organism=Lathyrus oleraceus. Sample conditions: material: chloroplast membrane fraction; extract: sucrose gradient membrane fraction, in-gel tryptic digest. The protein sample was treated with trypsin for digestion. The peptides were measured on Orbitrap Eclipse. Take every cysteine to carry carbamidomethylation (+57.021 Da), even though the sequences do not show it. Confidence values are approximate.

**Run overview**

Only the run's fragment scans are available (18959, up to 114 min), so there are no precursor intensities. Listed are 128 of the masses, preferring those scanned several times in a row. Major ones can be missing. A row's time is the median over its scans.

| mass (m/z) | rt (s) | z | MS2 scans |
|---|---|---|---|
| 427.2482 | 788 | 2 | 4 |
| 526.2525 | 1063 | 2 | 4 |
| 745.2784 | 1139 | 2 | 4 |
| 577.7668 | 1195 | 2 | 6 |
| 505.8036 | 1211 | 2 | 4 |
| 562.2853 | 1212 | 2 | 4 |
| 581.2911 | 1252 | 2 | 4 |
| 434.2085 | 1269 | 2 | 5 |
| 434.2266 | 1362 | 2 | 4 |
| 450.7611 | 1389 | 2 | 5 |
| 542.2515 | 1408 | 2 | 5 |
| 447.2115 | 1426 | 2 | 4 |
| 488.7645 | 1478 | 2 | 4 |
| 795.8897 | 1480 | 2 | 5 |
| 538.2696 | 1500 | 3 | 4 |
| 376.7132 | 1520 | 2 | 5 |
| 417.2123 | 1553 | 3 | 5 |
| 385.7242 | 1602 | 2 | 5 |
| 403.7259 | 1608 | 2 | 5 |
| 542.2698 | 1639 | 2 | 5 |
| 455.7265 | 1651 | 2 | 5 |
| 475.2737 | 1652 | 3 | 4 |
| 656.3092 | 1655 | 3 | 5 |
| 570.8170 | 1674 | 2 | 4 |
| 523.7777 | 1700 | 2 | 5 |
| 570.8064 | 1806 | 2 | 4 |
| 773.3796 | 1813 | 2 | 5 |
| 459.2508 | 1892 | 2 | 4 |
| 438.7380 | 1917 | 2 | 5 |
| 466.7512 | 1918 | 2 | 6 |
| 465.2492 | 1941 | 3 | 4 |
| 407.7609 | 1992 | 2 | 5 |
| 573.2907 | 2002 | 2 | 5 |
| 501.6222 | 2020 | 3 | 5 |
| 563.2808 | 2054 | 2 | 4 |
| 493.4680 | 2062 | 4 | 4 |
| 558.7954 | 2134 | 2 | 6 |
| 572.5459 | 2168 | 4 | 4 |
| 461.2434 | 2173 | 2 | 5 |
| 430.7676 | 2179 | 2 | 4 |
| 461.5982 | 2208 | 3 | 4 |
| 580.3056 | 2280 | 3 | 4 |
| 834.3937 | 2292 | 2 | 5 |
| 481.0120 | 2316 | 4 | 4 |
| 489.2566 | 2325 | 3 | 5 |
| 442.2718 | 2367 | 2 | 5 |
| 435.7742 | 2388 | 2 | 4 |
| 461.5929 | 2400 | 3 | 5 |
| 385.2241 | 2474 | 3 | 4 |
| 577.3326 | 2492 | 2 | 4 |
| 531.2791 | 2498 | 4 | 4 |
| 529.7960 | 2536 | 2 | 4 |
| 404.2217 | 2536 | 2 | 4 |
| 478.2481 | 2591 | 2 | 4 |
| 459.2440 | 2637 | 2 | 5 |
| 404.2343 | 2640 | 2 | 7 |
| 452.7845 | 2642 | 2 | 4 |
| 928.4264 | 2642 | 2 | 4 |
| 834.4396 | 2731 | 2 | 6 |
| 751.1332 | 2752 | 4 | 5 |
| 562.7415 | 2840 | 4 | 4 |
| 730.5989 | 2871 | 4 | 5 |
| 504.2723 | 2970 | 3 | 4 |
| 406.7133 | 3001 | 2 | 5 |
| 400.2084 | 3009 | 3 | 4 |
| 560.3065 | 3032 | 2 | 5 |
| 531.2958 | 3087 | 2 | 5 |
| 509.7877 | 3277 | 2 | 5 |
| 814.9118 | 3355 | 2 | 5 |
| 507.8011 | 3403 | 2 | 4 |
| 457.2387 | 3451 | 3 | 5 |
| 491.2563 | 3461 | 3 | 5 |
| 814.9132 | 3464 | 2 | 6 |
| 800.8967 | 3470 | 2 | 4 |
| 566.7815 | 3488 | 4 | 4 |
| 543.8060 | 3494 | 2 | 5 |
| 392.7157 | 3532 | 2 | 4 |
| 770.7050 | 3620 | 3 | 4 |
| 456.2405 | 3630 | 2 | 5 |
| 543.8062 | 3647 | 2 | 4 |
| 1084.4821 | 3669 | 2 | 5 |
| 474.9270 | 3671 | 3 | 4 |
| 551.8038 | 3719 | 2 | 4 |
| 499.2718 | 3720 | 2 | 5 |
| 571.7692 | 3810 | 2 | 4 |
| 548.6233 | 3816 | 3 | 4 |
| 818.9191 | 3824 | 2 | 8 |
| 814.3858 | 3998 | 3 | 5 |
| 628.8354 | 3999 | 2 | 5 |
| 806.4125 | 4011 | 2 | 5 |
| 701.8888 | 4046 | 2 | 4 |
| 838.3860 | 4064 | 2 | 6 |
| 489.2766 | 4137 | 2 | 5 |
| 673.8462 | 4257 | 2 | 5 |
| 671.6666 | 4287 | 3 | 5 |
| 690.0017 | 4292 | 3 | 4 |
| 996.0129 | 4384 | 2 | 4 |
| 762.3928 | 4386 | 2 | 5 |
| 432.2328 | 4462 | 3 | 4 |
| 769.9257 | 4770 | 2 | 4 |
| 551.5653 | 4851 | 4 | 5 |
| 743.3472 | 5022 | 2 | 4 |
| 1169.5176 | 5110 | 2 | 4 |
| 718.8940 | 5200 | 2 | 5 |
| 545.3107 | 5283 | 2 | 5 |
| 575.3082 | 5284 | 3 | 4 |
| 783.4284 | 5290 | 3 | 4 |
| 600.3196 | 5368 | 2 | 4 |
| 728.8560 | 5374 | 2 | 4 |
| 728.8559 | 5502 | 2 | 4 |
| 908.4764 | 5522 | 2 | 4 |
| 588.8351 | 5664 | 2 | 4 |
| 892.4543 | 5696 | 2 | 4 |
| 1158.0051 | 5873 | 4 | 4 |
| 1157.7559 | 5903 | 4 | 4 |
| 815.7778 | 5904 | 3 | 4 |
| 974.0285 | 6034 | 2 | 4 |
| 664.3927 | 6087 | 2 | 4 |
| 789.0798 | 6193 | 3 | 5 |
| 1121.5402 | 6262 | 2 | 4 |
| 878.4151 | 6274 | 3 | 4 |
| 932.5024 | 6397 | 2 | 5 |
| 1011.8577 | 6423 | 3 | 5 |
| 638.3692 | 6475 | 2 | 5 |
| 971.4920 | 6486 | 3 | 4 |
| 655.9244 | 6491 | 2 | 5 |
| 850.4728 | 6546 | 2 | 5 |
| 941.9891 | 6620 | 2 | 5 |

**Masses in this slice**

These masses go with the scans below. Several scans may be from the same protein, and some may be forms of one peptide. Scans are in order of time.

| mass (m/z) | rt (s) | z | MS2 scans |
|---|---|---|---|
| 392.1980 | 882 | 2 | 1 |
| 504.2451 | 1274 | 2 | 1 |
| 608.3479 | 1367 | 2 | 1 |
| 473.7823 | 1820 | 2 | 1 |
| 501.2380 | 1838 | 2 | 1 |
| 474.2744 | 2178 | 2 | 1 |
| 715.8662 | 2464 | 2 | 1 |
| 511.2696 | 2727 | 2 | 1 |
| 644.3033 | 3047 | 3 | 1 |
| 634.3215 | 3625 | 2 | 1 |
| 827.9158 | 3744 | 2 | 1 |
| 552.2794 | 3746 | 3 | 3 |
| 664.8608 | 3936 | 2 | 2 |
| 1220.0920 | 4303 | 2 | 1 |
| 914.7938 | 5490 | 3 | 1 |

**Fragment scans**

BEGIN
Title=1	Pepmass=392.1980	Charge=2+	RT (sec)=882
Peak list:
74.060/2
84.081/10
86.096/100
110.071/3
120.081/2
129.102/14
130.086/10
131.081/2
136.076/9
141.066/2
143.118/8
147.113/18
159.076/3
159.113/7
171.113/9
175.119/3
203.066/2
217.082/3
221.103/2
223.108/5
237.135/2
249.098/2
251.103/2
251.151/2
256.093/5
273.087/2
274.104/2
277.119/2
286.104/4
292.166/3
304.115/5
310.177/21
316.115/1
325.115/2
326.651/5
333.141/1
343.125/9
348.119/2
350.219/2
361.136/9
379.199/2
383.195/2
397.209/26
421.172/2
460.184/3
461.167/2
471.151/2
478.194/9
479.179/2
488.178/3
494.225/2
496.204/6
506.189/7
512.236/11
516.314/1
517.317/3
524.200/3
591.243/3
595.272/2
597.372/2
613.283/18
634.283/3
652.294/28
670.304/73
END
Match: LGTDSYK
Probability correct: 0.99
Not ruled out: -
From: Rhodanese domain-containing protein (KIW84_041506, A0A9D5ARN7)
Explained peaks: 74.060 [imm. T], 84.081 [imm. K-NH3], 86.096 [imm. L/I], 129.102 [y1-H2O], 130.086 [y1-NH3], 131.081 [internal GT-CO], 136.076 [imm. Y], 141.066 [internal GT-H2O], 143.118 [a2], 147.113 [y1], 159.076 [internal GT], 171.113 [b2], 203.066 [internal DS], 217.082 [internal TD], 223.108 [internal SY-CO], 251.103 [internal SY], 256.093 [internal GTD-H2O], 274.104 [internal GTD], 286.104 [internal TDS-H2O], 292.166 [y2-H2O], 304.115 [internal TDS], 310.177 [y2], 326.651 [y6-H2O(2+)], 361.136 [internal GTDS], 379.199 [y3-H2O], 383.195 [precursor-H2O(2+)], 397.209 [y3], 494.225 [y4-H2O], 512.236 [y4], 595.272 [y5-H2O], 613.283 [y5], 652.294 [y6-H2O], 670.304 [y6]

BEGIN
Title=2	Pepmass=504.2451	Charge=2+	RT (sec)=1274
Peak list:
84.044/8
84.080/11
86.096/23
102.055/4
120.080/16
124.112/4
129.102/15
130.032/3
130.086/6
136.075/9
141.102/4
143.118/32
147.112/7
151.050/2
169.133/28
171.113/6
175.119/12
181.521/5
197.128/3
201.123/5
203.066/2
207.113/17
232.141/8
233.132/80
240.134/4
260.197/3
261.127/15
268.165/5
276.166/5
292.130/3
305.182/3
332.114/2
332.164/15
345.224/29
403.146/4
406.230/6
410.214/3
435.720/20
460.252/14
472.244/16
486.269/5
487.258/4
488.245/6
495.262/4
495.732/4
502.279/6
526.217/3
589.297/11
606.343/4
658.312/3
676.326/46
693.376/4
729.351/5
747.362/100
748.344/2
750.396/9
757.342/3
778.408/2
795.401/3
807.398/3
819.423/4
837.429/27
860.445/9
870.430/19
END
Match: M(+15.99)IASEDIGR
Probability correct: 0.99
Not ruled out: -
From: Complex III subunit II (KIW84_045995, A0A9D4XLW6)
Explained peaks: 84.044 [imm. E-H2O], 86.096 [imm. L/I], 102.055 [imm. E], 143.118 [internal IG-CO], 171.113 [internal IG], 175.119 [y1], 197.128 [b2-CH4SO], 232.141 [y2], 233.132 [a2], 261.127 [b2], 268.165 [b3-CH4SO], 332.164 [b3], 345.224 [y3], 403.146 [internal ASED], 460.252 [y4], 472.244 [precursor-CH4SO(2+)], 495.732 [precursor-NH3(2+)], 589.297 [y5], 658.312 [y6-H2O], 676.326 [y6], 729.351 [y7-H2O], 747.362 [y7], 860.445 [y8]

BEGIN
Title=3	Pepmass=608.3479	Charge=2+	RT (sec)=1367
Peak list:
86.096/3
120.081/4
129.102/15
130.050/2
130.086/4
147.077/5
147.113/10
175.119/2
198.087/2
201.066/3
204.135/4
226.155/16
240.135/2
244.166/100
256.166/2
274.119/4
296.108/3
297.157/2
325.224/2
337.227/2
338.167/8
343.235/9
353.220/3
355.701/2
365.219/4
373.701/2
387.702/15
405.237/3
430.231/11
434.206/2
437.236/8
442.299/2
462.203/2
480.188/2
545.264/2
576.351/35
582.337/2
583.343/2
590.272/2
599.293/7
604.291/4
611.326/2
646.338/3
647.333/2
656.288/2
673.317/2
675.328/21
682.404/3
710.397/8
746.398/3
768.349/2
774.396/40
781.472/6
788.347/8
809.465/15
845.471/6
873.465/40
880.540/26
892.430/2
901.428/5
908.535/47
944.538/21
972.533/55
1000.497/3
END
Match: RM(+15.99)SNVAVVVPK
Probability correct: 0.99
Not ruled out: -
From: Uncharacterized protein (KIW84_043268, A0A9D5AUG2)
Explained peaks: 129.102 [y1-H2O], 130.086 [y1-NH3], 147.113 [y1], 226.155 [y2-H2O], 244.166 [y2], 325.224 [y3-H2O], 338.167 [b6(2+)], 343.235 [y3], 387.702 [b7(2+)], 437.236 [b8(2+)], 576.351 [precursor-CH4SO(2+)], 604.291 [b5], 611.326 [b6-CH4SO], 647.333 [a6], 675.328 [b6], 710.397 [b7-CH4SO], 746.398 [a7], 774.396 [b7], 809.465 [b8-CH4SO], 845.471 [a8], 873.465 [b8], 908.535 [b9-CH4SO], 944.538 [a9], 972.533 [b9]

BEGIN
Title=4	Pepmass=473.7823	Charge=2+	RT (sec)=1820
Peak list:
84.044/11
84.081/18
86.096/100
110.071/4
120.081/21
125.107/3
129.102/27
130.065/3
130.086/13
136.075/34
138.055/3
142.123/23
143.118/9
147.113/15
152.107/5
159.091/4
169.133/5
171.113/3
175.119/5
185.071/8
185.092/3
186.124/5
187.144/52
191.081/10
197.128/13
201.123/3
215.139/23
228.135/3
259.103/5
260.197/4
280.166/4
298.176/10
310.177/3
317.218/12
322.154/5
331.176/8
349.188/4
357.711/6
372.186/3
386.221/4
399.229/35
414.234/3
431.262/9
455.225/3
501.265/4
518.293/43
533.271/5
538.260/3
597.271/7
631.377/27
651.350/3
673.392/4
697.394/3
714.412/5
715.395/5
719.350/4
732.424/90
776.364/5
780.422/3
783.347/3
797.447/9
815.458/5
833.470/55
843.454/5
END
Match: ITTLSNGLK
Probability correct: 0.99
Not ruled out: -
From: Complex III subunit II (KIW84_045995, A0A9D4XLW6)
Explained peaks: 84.081 [imm. K-NH3], 86.096 [imm. L/I], 129.102 [y1-H2O], 130.086 [y1-NH3], 143.118 [internal GL-CO], 147.113 [y1], 171.113 [internal GL], 187.144 [a2], 197.128 [b2-H2O], 201.123 [internal LS], 215.139 [b2], 259.103 [internal SNG], 260.197 [y2], 298.176 [b3-H2O], 317.218 [y3], 357.711 [y7-H2O(2+)], 372.186 [internal LSNG], 414.234 [y4-NH3], 431.262 [y4], 501.265 [y5-NH3], 518.293 [y5], 631.377 [y6], 714.412 [y7-H2O], 715.395 [y7-NH3], 732.424 [y7], 815.458 [y8-H2O], 833.470 [y8]

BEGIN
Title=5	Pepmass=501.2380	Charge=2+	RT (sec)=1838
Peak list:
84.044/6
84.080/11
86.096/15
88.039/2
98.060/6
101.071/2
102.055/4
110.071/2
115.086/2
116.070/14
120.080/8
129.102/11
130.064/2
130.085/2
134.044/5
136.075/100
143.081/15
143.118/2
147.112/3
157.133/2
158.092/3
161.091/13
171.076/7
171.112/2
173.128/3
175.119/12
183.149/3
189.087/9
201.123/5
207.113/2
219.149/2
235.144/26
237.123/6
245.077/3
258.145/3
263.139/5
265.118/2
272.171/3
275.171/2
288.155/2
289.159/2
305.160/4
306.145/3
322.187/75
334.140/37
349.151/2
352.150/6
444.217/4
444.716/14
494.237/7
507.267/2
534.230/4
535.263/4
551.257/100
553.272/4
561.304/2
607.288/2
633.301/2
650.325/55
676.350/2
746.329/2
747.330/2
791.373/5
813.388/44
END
Match: STYVGGDFR
Probability correct: 0.99
Not ruled out: -
From: Complex III subunit II (KIW84_045995, A0A9D4XLW6)
Explained peaks: 88.039 [imm. D], 120.080 [imm. F], 136.075 [imm. Y], 158.092 [y1-NH3], 161.091 [a2], 171.076 [b2-H2O], 175.119 [y1], 189.087 [b2], 235.144 [internal YV-CO], 237.123 [internal TY-CO], 263.139 [internal YV], 265.118 [internal TY], 305.160 [y2-NH3], 322.187 [y2], 334.140 [b3-H2O], 352.150 [b3], 494.237 [y4], 534.230 [y5-NH3], 551.257 [y5], 633.301 [y6-NH3], 650.325 [y6], 813.388 [y7]

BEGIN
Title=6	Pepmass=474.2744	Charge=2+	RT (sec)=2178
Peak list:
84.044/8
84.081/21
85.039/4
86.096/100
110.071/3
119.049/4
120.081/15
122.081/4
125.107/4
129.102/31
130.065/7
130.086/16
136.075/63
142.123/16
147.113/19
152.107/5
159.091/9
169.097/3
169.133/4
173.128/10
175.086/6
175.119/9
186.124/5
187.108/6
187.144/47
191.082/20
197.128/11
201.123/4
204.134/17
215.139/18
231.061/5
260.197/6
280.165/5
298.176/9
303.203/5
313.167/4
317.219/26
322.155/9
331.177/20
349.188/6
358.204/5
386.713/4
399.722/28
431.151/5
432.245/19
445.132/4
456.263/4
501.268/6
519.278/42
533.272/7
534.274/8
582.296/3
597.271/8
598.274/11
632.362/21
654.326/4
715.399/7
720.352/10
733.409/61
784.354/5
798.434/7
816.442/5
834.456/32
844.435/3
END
Against scan 4, the neutral mass is about 0.98 Da heavier. Recurring here: that scan's b2, y1, y2 and y3. Shifted by that mass: scan 4's y4 to 432.245, y5 to 519.278, y6 to 632.362, y7 to 733.409, y8 to 834.456.
Match: ITTLSN(+0.98)GLK
Probability correct: 0.99
Not ruled out: -
From: Complex III subunit II (KIW84_045995, A0A9D4XLW6)
Explained peaks: 84.081 [imm. K-NH3], 86.096 [imm. L/I], 129.102 [y1-H2O], 130.086 [y1-NH3], 147.113 [y1], 173.128 [internal LS-CO], 187.144 [a2], 197.128 [b2-H2O], 201.123 [internal LS], 215.139 [b2], 260.197 [y2], 298.176 [b3-H2O], 317.219 [y3], 358.204 [y7-H2O(2+)], 432.245 [y4], 501.268 [y5-H2O], 519.278 [y5], 632.362 [y6], 715.399 [y7-H2O], 733.409 [y7], 816.442 [y8-H2O], 834.456 [y8]

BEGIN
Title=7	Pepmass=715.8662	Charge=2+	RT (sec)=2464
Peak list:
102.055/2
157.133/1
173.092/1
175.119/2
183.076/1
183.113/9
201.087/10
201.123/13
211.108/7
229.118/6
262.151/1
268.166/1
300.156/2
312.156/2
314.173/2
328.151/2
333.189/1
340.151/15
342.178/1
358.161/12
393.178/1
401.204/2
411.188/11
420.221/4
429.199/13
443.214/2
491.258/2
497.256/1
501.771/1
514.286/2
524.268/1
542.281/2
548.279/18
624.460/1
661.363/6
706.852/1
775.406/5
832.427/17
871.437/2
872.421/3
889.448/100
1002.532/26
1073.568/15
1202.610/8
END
Match: EVEAIGGNIGASASR
Probability correct: 0.99
Not ruled out: -
From: Complex III subunit II (KIW84_045995, A0A9D4XLW6)
Explained peaks: 102.055 [a1], 173.092 [internal EA-CO], 175.119 [y1], 183.076 [internal EA-H2O], 201.087 [internal EA], 201.123 [a2], 211.108 [b2-H2O], 229.118 [b2], 262.151 [y2], 300.156 [internal VEA], 314.173 [internal EAI], 333.189 [y3], 340.151 [b3-H2O], 342.178 [internal IGGN], 358.161 [b3], 401.204 [a4], 411.188 [b4-H2O], 420.221 [y4], 429.199 [b4], 491.258 [y5], 501.771 [y11(2+)], 514.286 [a5], 524.268 [b5-H2O], 542.281 [b5], 548.279 [y6], 661.363 [y7], 775.406 [y8], 832.427 [y9], 871.437 [y10-H2O], 872.421 [y10-NH3], 889.448 [y10], 1002.532 [y11], 1073.568 [y12], 1202.610 [y13]

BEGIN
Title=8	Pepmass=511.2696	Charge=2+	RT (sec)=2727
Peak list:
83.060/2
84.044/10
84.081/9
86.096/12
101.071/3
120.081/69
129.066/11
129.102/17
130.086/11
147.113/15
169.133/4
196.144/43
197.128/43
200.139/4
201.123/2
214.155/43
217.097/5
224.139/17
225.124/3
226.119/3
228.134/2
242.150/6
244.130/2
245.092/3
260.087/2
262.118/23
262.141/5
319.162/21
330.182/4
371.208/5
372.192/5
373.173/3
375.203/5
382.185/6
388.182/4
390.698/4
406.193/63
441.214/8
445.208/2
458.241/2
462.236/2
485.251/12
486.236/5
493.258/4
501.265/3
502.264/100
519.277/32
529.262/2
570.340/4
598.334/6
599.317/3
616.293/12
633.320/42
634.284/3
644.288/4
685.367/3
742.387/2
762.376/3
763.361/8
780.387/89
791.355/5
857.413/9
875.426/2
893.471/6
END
Match: QIFNISGDK
Probability correct: 0.99
Not ruled out: -
From: Chloroplast stem-loop binding protein of 41 kDa b (KIW84_030679, A0A9D4XT18)
Explained peaks: 84.044 [imm. Q-NH3], 84.081 [imm. K-NH3], 86.096 [imm. L/I], 101.071 [a1], 120.081 [imm. F], 129.102 [y1-H2O], 130.086 [y1-NH3], 147.113 [y1], 200.139 [internal NI-CO], 201.123 [internal IS], 214.155 [a2], 224.139 [b2-H2O], 225.124 [b2-NH3], 228.134 [internal NI], 242.150 [b2], 244.130 [y2-H2O], 260.087 [internal SGD], 262.118 [internal FN], 262.141 [y2], 319.162 [y3], 371.208 [b3-H2O], 372.192 [b3-NH3], 373.173 [internal ISGD], 375.203 [internal IFN], 382.185 [y7-NH3(2+)], 388.182 [y4-H2O], 390.698 [y7(2+)], 406.193 [y4], 462.236 [internal FNIS], 485.251 [b4-H2O], 486.236 [b4-NH3], 501.265 [y5-H2O], 502.264 [precursor-H2O(2+)], 519.277 [y5], 598.334 [b5-H2O], 599.317 [b5-NH3], 616.293 [y6-NH3], 633.320 [y6], 685.367 [b6-H2O], 742.387 [b7-H2O], 762.376 [y7-H2O], 763.361 [y7-NH3], 780.387 [y7], 857.413 [b8-H2O], 875.426 [b8], 893.471 [y8]

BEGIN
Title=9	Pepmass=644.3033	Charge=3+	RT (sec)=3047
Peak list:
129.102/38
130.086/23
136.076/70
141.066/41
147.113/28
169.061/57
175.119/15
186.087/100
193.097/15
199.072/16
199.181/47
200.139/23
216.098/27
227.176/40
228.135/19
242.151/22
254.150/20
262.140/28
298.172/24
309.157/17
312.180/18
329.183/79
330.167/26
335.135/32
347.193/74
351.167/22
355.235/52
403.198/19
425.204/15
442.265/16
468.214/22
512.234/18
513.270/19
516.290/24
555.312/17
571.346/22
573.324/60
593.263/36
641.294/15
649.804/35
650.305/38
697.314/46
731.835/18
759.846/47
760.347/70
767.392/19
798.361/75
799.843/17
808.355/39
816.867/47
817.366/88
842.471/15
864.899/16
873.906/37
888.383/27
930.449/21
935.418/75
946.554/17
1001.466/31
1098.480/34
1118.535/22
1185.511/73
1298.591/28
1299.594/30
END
Match: ANLNGYLSYHTGQSYDK
Probability correct: 0.99
Not ruled out: -
From: ATP-dependent Clp protease proteolytic subunit (KIW84_064407, A0A9D5AB12)
Explained peaks: 129.102 [y1-H2O], 130.086 [y1-NH3], 136.076 [imm. Y], 147.113 [y1], 169.061 [b2-NH3], 186.087 [b2], 200.139 [internal NL-CO], 216.098 [internal QS], 228.135 [internal NL], 262.140 [y2], 335.135 [internal NGY], 425.204 [y3], 468.214 [y8(2+)], 512.234 [y4], 593.263 [y10(2+)], 641.294 [y11-NH3(2+)], 649.804 [y11(2+)], 650.305 [y11(2+) isotope], 697.314 [y6], 759.846 [y13(2+)], 760.347 [y13(2+) isotope], 798.361 [y7], 808.355 [y14-NH3(2+)], 816.867 [y14(2+)], 817.366 [y14(2+) isotope], 864.899 [y15-NH3(2+)], 935.418 [y8], 1098.480 [y9], 1185.511 [y10], 1298.591 [y11], 1299.594 [y11 isotope]

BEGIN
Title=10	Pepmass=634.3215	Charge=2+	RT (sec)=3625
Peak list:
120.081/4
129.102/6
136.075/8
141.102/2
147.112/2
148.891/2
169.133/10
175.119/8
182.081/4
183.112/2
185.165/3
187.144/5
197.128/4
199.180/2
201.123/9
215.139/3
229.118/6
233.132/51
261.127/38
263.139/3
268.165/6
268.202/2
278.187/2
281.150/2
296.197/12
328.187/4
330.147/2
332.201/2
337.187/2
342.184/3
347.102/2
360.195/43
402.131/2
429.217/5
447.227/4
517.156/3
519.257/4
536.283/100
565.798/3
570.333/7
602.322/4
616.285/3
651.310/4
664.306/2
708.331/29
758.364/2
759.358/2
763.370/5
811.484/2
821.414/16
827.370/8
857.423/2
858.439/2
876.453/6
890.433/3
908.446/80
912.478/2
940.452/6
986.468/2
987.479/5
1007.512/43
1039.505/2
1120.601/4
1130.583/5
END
Match: M(+15.99)LVSLGDPYTR
Probability correct: 0.99
Not ruled out: -
From: C-terminal processing peptidase (KIW84_071701, A0A9D4VIZ7)
Explained peaks: 136.075 [imm. Y], 175.119 [y1], 183.112 [internal SL-H2O], 197.128 [b2-CH4SO], 201.123 [internal SL], 233.132 [a2], 261.127 [b2], 296.197 [b3-CH4SO], 332.201 [a3], 342.184 [b3-H2O], 360.195 [b3], 429.217 [b4-H2O], 447.227 [b4], 519.257 [y4-NH3], 536.283 [y4], 602.322 [precursor-CH4SO(2+)], 651.310 [y5], 708.331 [y6], 821.414 [y7], 890.433 [y8-H2O], 908.446 [y8], 1007.512 [y9], 1120.601 [y10]

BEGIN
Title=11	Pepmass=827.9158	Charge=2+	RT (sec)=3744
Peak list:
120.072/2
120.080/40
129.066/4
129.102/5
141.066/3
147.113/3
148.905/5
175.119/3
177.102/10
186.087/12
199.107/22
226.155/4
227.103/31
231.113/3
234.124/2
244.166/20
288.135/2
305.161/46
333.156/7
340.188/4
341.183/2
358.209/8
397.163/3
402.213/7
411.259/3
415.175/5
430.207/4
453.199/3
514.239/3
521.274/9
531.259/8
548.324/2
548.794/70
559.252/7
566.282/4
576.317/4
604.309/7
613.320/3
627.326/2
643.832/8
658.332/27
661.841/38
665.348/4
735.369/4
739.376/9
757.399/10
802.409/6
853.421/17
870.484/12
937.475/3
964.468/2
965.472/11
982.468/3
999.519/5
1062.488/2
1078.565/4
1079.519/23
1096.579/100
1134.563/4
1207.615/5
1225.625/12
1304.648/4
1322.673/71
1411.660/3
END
Match: AGGFPEPELVHYNPK
Probability correct: 0.99
Not ruled out: -
From: Chloroplast stem-loop binding protein of 41 kDa b (KIW84_030679, A0A9D4XT18)
Explained peaks: 120.080 [imm. F], 129.066 [b2], 129.102 [y1-H2O], 147.113 [y1], 186.087 [b3], 199.107 [internal PE-CO], 226.155 [y2-H2O], 227.103 [internal PE], 244.166 [y2], 305.161 [a4], 333.156 [b4], 340.188 [internal PEL], 341.183 [y3-NH3], 358.209 [y3], 402.213 [a5], 415.175 [internal HYN], 430.207 [b5], 453.199 [internal PEPE], 514.239 [internal VHYN], 521.274 [y4], 531.259 [a6], 548.794 [y9(2+)], 559.252 [b6], 566.282 [internal PEPEL], 576.317 [internal PELVH], 604.309 [y10-H2O(2+)], 613.320 [y10(2+)], 658.332 [y5], 661.841 [y11(2+)], 665.348 [internal PEPELV], 735.369 [y12(2+)], 739.376 [internal PELVHY], 757.399 [y6], 870.484 [y7], 999.519 [y8], 1078.565 [y9-H2O], 1096.579 [y9], 1134.563 [b11], 1207.615 [y10-H2O], 1225.625 [y10], 1322.673 [y11], 1411.660 [b13]

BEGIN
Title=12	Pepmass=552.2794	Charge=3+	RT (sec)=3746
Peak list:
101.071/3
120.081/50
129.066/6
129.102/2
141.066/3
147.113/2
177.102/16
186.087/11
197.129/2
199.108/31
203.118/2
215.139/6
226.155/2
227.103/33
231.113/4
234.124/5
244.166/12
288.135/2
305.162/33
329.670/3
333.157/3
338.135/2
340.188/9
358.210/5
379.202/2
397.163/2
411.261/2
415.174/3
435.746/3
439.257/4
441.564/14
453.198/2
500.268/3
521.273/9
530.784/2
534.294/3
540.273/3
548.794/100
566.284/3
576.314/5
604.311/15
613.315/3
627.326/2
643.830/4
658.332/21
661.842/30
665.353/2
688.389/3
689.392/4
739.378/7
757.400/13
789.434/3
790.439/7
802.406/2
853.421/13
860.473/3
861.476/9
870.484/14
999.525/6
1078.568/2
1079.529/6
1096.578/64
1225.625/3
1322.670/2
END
The same neutral mass as scan 11, in a different charge state and at about the same time. The peaks in common include scan 11's y7, y8, y9, y9(2+), y10, y10(2+), y11 and y11(2+).
Match: AGGFPEPELVHYNPK
Probability correct: 0.99
Not ruled out: -
From: Chloroplast stem-loop binding protein of 41 kDa b (KIW84_030679, A0A9D4XT18)
Explained peaks: 101.071 [a2], 120.081 [imm. F], 129.066 [b2], 129.102 [y1-H2O], 147.113 [y1], 186.087 [b3], 199.108 [internal PE-CO], 226.155 [y2-H2O], 227.103 [internal PE], 244.166 [y2], 305.162 [a4], 329.670 [y5(2+)], 333.157 [b4], 340.188 [internal PEL], 358.210 [y3], 379.202 [y6(2+)], 415.174 [internal HYN], 435.746 [y7(2+)], 439.257 [internal PELV], 453.198 [internal PEPE], 500.268 [y8(2+)], 521.273 [y4], 548.794 [y9(2+)], 566.284 [internal PEPEL], 576.314 [internal PELVH], 604.311 [y10-H2O(2+)], 613.315 [y10(2+)], 658.332 [y5], 661.842 [y11(2+)], 665.353 [internal PEPELV], 739.378 [internal PELVHY], 757.400 [y6], 870.484 [y7], 999.525 [y8], 1078.568 [y9-H2O], 1096.578 [y9], 1225.625 [y10], 1322.670 [y11]

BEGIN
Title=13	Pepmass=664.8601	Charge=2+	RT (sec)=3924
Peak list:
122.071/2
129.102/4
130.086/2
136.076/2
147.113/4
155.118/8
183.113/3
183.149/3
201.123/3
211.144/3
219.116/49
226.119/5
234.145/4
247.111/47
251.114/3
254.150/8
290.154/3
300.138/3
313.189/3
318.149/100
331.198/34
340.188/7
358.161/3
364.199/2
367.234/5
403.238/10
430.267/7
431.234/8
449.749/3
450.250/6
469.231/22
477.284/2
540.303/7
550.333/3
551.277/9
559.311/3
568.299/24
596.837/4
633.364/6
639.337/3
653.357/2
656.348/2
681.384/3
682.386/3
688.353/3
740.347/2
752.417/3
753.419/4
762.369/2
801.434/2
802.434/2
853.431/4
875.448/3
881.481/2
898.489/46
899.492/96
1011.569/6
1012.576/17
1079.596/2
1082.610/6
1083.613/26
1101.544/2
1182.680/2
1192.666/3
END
Match: M(+15.99)VAIPLEEVPSK
Probability correct: 0.99
Not ruled out: -
From: Rhodanese domain-containing protein (KIW84_041506, A0A9D5ARN7)
Explained peaks: 129.102 [y1-H2O], 130.086 [y1-NH3], 147.113 [y1], 183.113 [b2-CH4SO], 183.149 [internal IP-CO], 211.144 [internal IP], 219.116 [a2], 234.145 [y2], 247.111 [b2], 254.150 [b3-CH4SO], 290.154 [a3], 300.138 [b3-H2O], 313.189 [y3-H2O], 318.149 [b3], 331.198 [y3], 340.188 [internal PLE], 358.161 [internal EEV], 367.234 [b4-CH4SO], 403.238 [a4], 430.267 [y4], 431.234 [b4], 449.749 [y8(2+)], 469.231 [internal PLEE], 559.311 [y5], 656.348 [precursor-NH3(2+)], 688.353 [y6], 801.434 [y7], 898.489 [y8], 1011.569 [y9], 1082.610 [y10]
Likely also present: DLPELNDSIADK (2+), giving 568.299 [b5], 762.369 [y7], 875.448 [y8], 1101.544 [y10]

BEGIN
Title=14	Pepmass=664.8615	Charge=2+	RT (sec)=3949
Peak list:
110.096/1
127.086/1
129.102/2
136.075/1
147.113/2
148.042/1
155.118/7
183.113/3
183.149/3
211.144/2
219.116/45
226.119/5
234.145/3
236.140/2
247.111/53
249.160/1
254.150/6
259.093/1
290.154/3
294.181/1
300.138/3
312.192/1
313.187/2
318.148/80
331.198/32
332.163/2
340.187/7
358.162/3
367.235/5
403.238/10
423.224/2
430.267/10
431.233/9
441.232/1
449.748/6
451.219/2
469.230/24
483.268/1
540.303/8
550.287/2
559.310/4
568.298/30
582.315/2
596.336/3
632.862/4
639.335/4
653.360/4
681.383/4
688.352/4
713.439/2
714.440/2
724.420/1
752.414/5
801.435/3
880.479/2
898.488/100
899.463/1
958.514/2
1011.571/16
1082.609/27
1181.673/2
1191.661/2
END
The same precursor as scan 13 and at about the same time. The peaks in common include that scan's y4, y5, y6, y7, y8, y8(2+), y9 and y10.
Match: M(+15.99)VAIPLEEVPSK
Probability correct: 0.99
Not ruled out: -
From: Rhodanese domain-containing protein (KIW84_041506, A0A9D5ARN7)
Explained peaks: 129.102 [y1-H2O], 147.113 [y1], 183.113 [b2-CH4SO], 183.149 [internal IP-CO], 211.144 [internal IP], 219.116 [a2], 234.145 [y2], 247.111 [b2], 254.150 [b3-CH4SO], 259.093 [internal EE], 290.154 [a3], 300.138 [b3-H2O], 313.187 [y3-H2O], 318.148 [b3], 331.198 [y3], 340.187 [internal PLE], 358.162 [internal EEV], 367.235 [b4-CH4SO], 403.238 [a4], 430.267 [y4], 431.233 [b4], 441.232 [y8-NH3(2+)], 449.748 [y8(2+)], 469.230 [internal PLEE], 559.310 [y5], 568.298 [internal PLEEV], 632.862 [precursor-CH4SO(2+)], 688.352 [y6], 801.435 [y7], 880.479 [y8-H2O], 898.488 [y8], 899.463 [b8], 1011.571 [y9], 1082.609 [y10], 1181.673 [y11]

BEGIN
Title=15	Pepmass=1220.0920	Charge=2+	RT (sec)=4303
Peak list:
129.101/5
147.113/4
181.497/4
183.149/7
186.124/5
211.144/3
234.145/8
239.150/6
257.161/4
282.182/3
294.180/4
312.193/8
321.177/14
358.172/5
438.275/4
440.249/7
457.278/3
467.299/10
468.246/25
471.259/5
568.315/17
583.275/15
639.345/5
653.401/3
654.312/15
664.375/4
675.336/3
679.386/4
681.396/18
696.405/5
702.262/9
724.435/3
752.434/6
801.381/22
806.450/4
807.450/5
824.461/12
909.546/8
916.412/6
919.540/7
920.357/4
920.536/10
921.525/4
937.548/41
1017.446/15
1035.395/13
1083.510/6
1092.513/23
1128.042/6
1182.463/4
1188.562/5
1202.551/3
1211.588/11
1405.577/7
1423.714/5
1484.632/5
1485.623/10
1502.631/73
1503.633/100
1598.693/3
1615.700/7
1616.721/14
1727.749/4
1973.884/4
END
Match: GKAPITQQLPGESDTDFADFSSK
Probability correct: 0.99
Not ruled out: -
From: Chloroplast stem-loop binding protein of 41 kDa b (KIW84_030679, A0A9D4XT18)
Explained peaks: 129.101 [y1-H2O], 147.113 [y1], 183.149 [internal PI-CO], 186.124 [b2], 211.144 [internal PI], 234.145 [y2], 239.150 [b3-H2O], 257.161 [b3], 282.182 [internal API], 294.180 [internal PIT-H2O], 312.193 [internal PIT], 321.177 [y3], 358.172 [internal TQQ], 440.249 [internal PITQ], 467.299 [b5], 468.246 [y4], 471.259 [internal ITQQ], 583.275 [y5], 654.312 [y6], 679.386 [b7-NH3], 681.396 [internal PITQQL], 696.405 [b7], 801.381 [y7], 806.450 [b8-H2O], 824.461 [b8], 916.412 [y8], 919.540 [b9-H2O], 937.548 [b9], 1017.446 [y9], 1083.510 [y20-NH3(2+)], 1211.588 [precursor-NH3(2+)], 1405.577 [y13], 1484.632 [y14-H2O], 1502.631 [y14], 1503.633 [y14 isotope], 1598.693 [y15-NH3], 1615.700 [y15]

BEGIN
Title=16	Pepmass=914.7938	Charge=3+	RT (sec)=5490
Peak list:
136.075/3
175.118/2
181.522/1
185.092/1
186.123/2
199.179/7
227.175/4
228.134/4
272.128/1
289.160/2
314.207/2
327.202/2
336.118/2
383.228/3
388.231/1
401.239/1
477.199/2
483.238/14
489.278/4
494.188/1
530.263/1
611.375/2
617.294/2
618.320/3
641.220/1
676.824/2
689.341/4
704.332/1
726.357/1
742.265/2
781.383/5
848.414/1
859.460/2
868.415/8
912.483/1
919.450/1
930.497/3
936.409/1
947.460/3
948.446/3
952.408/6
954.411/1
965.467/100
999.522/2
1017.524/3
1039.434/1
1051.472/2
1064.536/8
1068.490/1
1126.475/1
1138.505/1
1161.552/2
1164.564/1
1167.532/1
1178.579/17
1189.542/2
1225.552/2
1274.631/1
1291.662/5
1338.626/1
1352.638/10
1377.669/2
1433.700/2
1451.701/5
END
Match: IISSPLTM(+15.99)ASYGDVINVPSYETVNR
Probability correct: 0.99
Not ruled out: -
From: Complex III subunit II (KIW84_045995, A0A9D4XLW6)
Explained peaks: 136.075 [imm. Y], 175.118 [y1], 185.092 [internal SP], 199.179 [a2], 227.175 [b2], 228.134 [internal IN], 289.160 [y2], 314.207 [b3], 327.202 [internal VIN], 336.118 [internal YGD], 383.228 [b4-H2O], 388.231 [y3], 401.239 [b4], 477.199 [internal PSYE], 483.238 [y8(2+)], 489.278 [y4], 530.263 [internal PLTM(+15.99)A], 611.375 [b6], 617.294 [internal PLTM(+15.99)AS], 618.320 [y5], 781.383 [y6], 859.460 [b8], 868.415 [y7], 912.483 [b9-H2O], 930.497 [b9], 947.460 [y8-H2O], 948.446 [y8-NH3], 965.467 [y8], 999.522 [b10-H2O], 1017.524 [b10], 1064.536 [y9], 1161.552 [y10-NH3], 1178.579 [y10], 1274.631 [y11-NH3], 1291.662 [y11], 1352.638 [b13], 1433.700 [b14-H2O], 1451.701 [b14]

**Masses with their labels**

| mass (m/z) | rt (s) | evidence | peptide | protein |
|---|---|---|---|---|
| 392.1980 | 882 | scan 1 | LGTDSYK | Rhodanese domain-containing protein (A0A9D5ARN7) |
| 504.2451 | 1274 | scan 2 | M(+15.99)IASEDIGR | Complex III subunit II (A0A9D4XLW6) |
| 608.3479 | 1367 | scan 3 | RM(+15.99)SNVAVVVPK | Uncharacterized protein (A0A9D5AUG2) |
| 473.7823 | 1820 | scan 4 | ITTLSNGLK | Complex III subunit II (A0A9D4XLW6) |
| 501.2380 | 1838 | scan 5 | STYVGGDFR | Complex III subunit II (A0A9D4XLW6) |
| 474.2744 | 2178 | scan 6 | ITTLSN(+0.98)GLK | Complex III subunit II (A0A9D4XLW6) |
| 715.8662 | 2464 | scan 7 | EVEAIGGNIGASASR | Complex III subunit II (A0A9D4XLW6) |
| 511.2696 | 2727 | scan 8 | QIFNISGDK | Chloroplast stem-loop binding protein of 41 kDa b (A0A9D4XT18) |
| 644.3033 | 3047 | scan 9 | ANLNGYLSYHTGQSYDK | ATP-dependent Clp protease proteolytic subunit (A0A9D5AB12) |
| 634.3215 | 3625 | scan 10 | M(+15.99)LVSLGDPYTR | C-terminal processing peptidase (A0A9D4VIZ7) |
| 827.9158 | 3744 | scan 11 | AGGFPEPELVHYNPK | Chloroplast stem-loop binding protein of 41 kDa b (A0A9D4XT18) |
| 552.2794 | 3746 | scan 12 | AGGFPEPELVHYNPK | Chloroplast stem-loop binding protein of 41 kDa b (A0A9D4XT18) |
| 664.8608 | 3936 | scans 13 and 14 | M(+15.99)VAIPLEEVPSK | Rhodanese domain-containing protein (A0A9D5ARN7) |
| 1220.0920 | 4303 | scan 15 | GKAPITQQLPGESDTDFADFSSK | Chloroplast stem-loop binding protein of 41 kDa b (A0A9D4XT18) |
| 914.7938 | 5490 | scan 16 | IISSPLTM(+15.99)ASYGDVINVPSYETVNR | Complex III subunit II (A0A9D4XLW6) |

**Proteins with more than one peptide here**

- Scans 1, 13 and 14: 2 peptides of Rhodanese domain-containing protein (KIW84_041506, A0A9D5ARN7). These scans cover residues 261-272 and 347-353 of its 389 residues.
- Scans 2, 4, 5, 6, 7 and 16: 5 peptides of Complex III subunit II (KIW84_045995, A0A9D4XLW6). These scans cover residues 127-135, 189-203, 339-347, 484-492 and 525-549 of its 554 residues.
- Scans 8, 11, 12 and 15: 3 peptides of Chloroplast stem-loop binding protein of 41 kDa b (KIW84_030679, A0A9D4XT18). These scans cover residues 86-108, 269-277 and 291-305 of its 533 residues.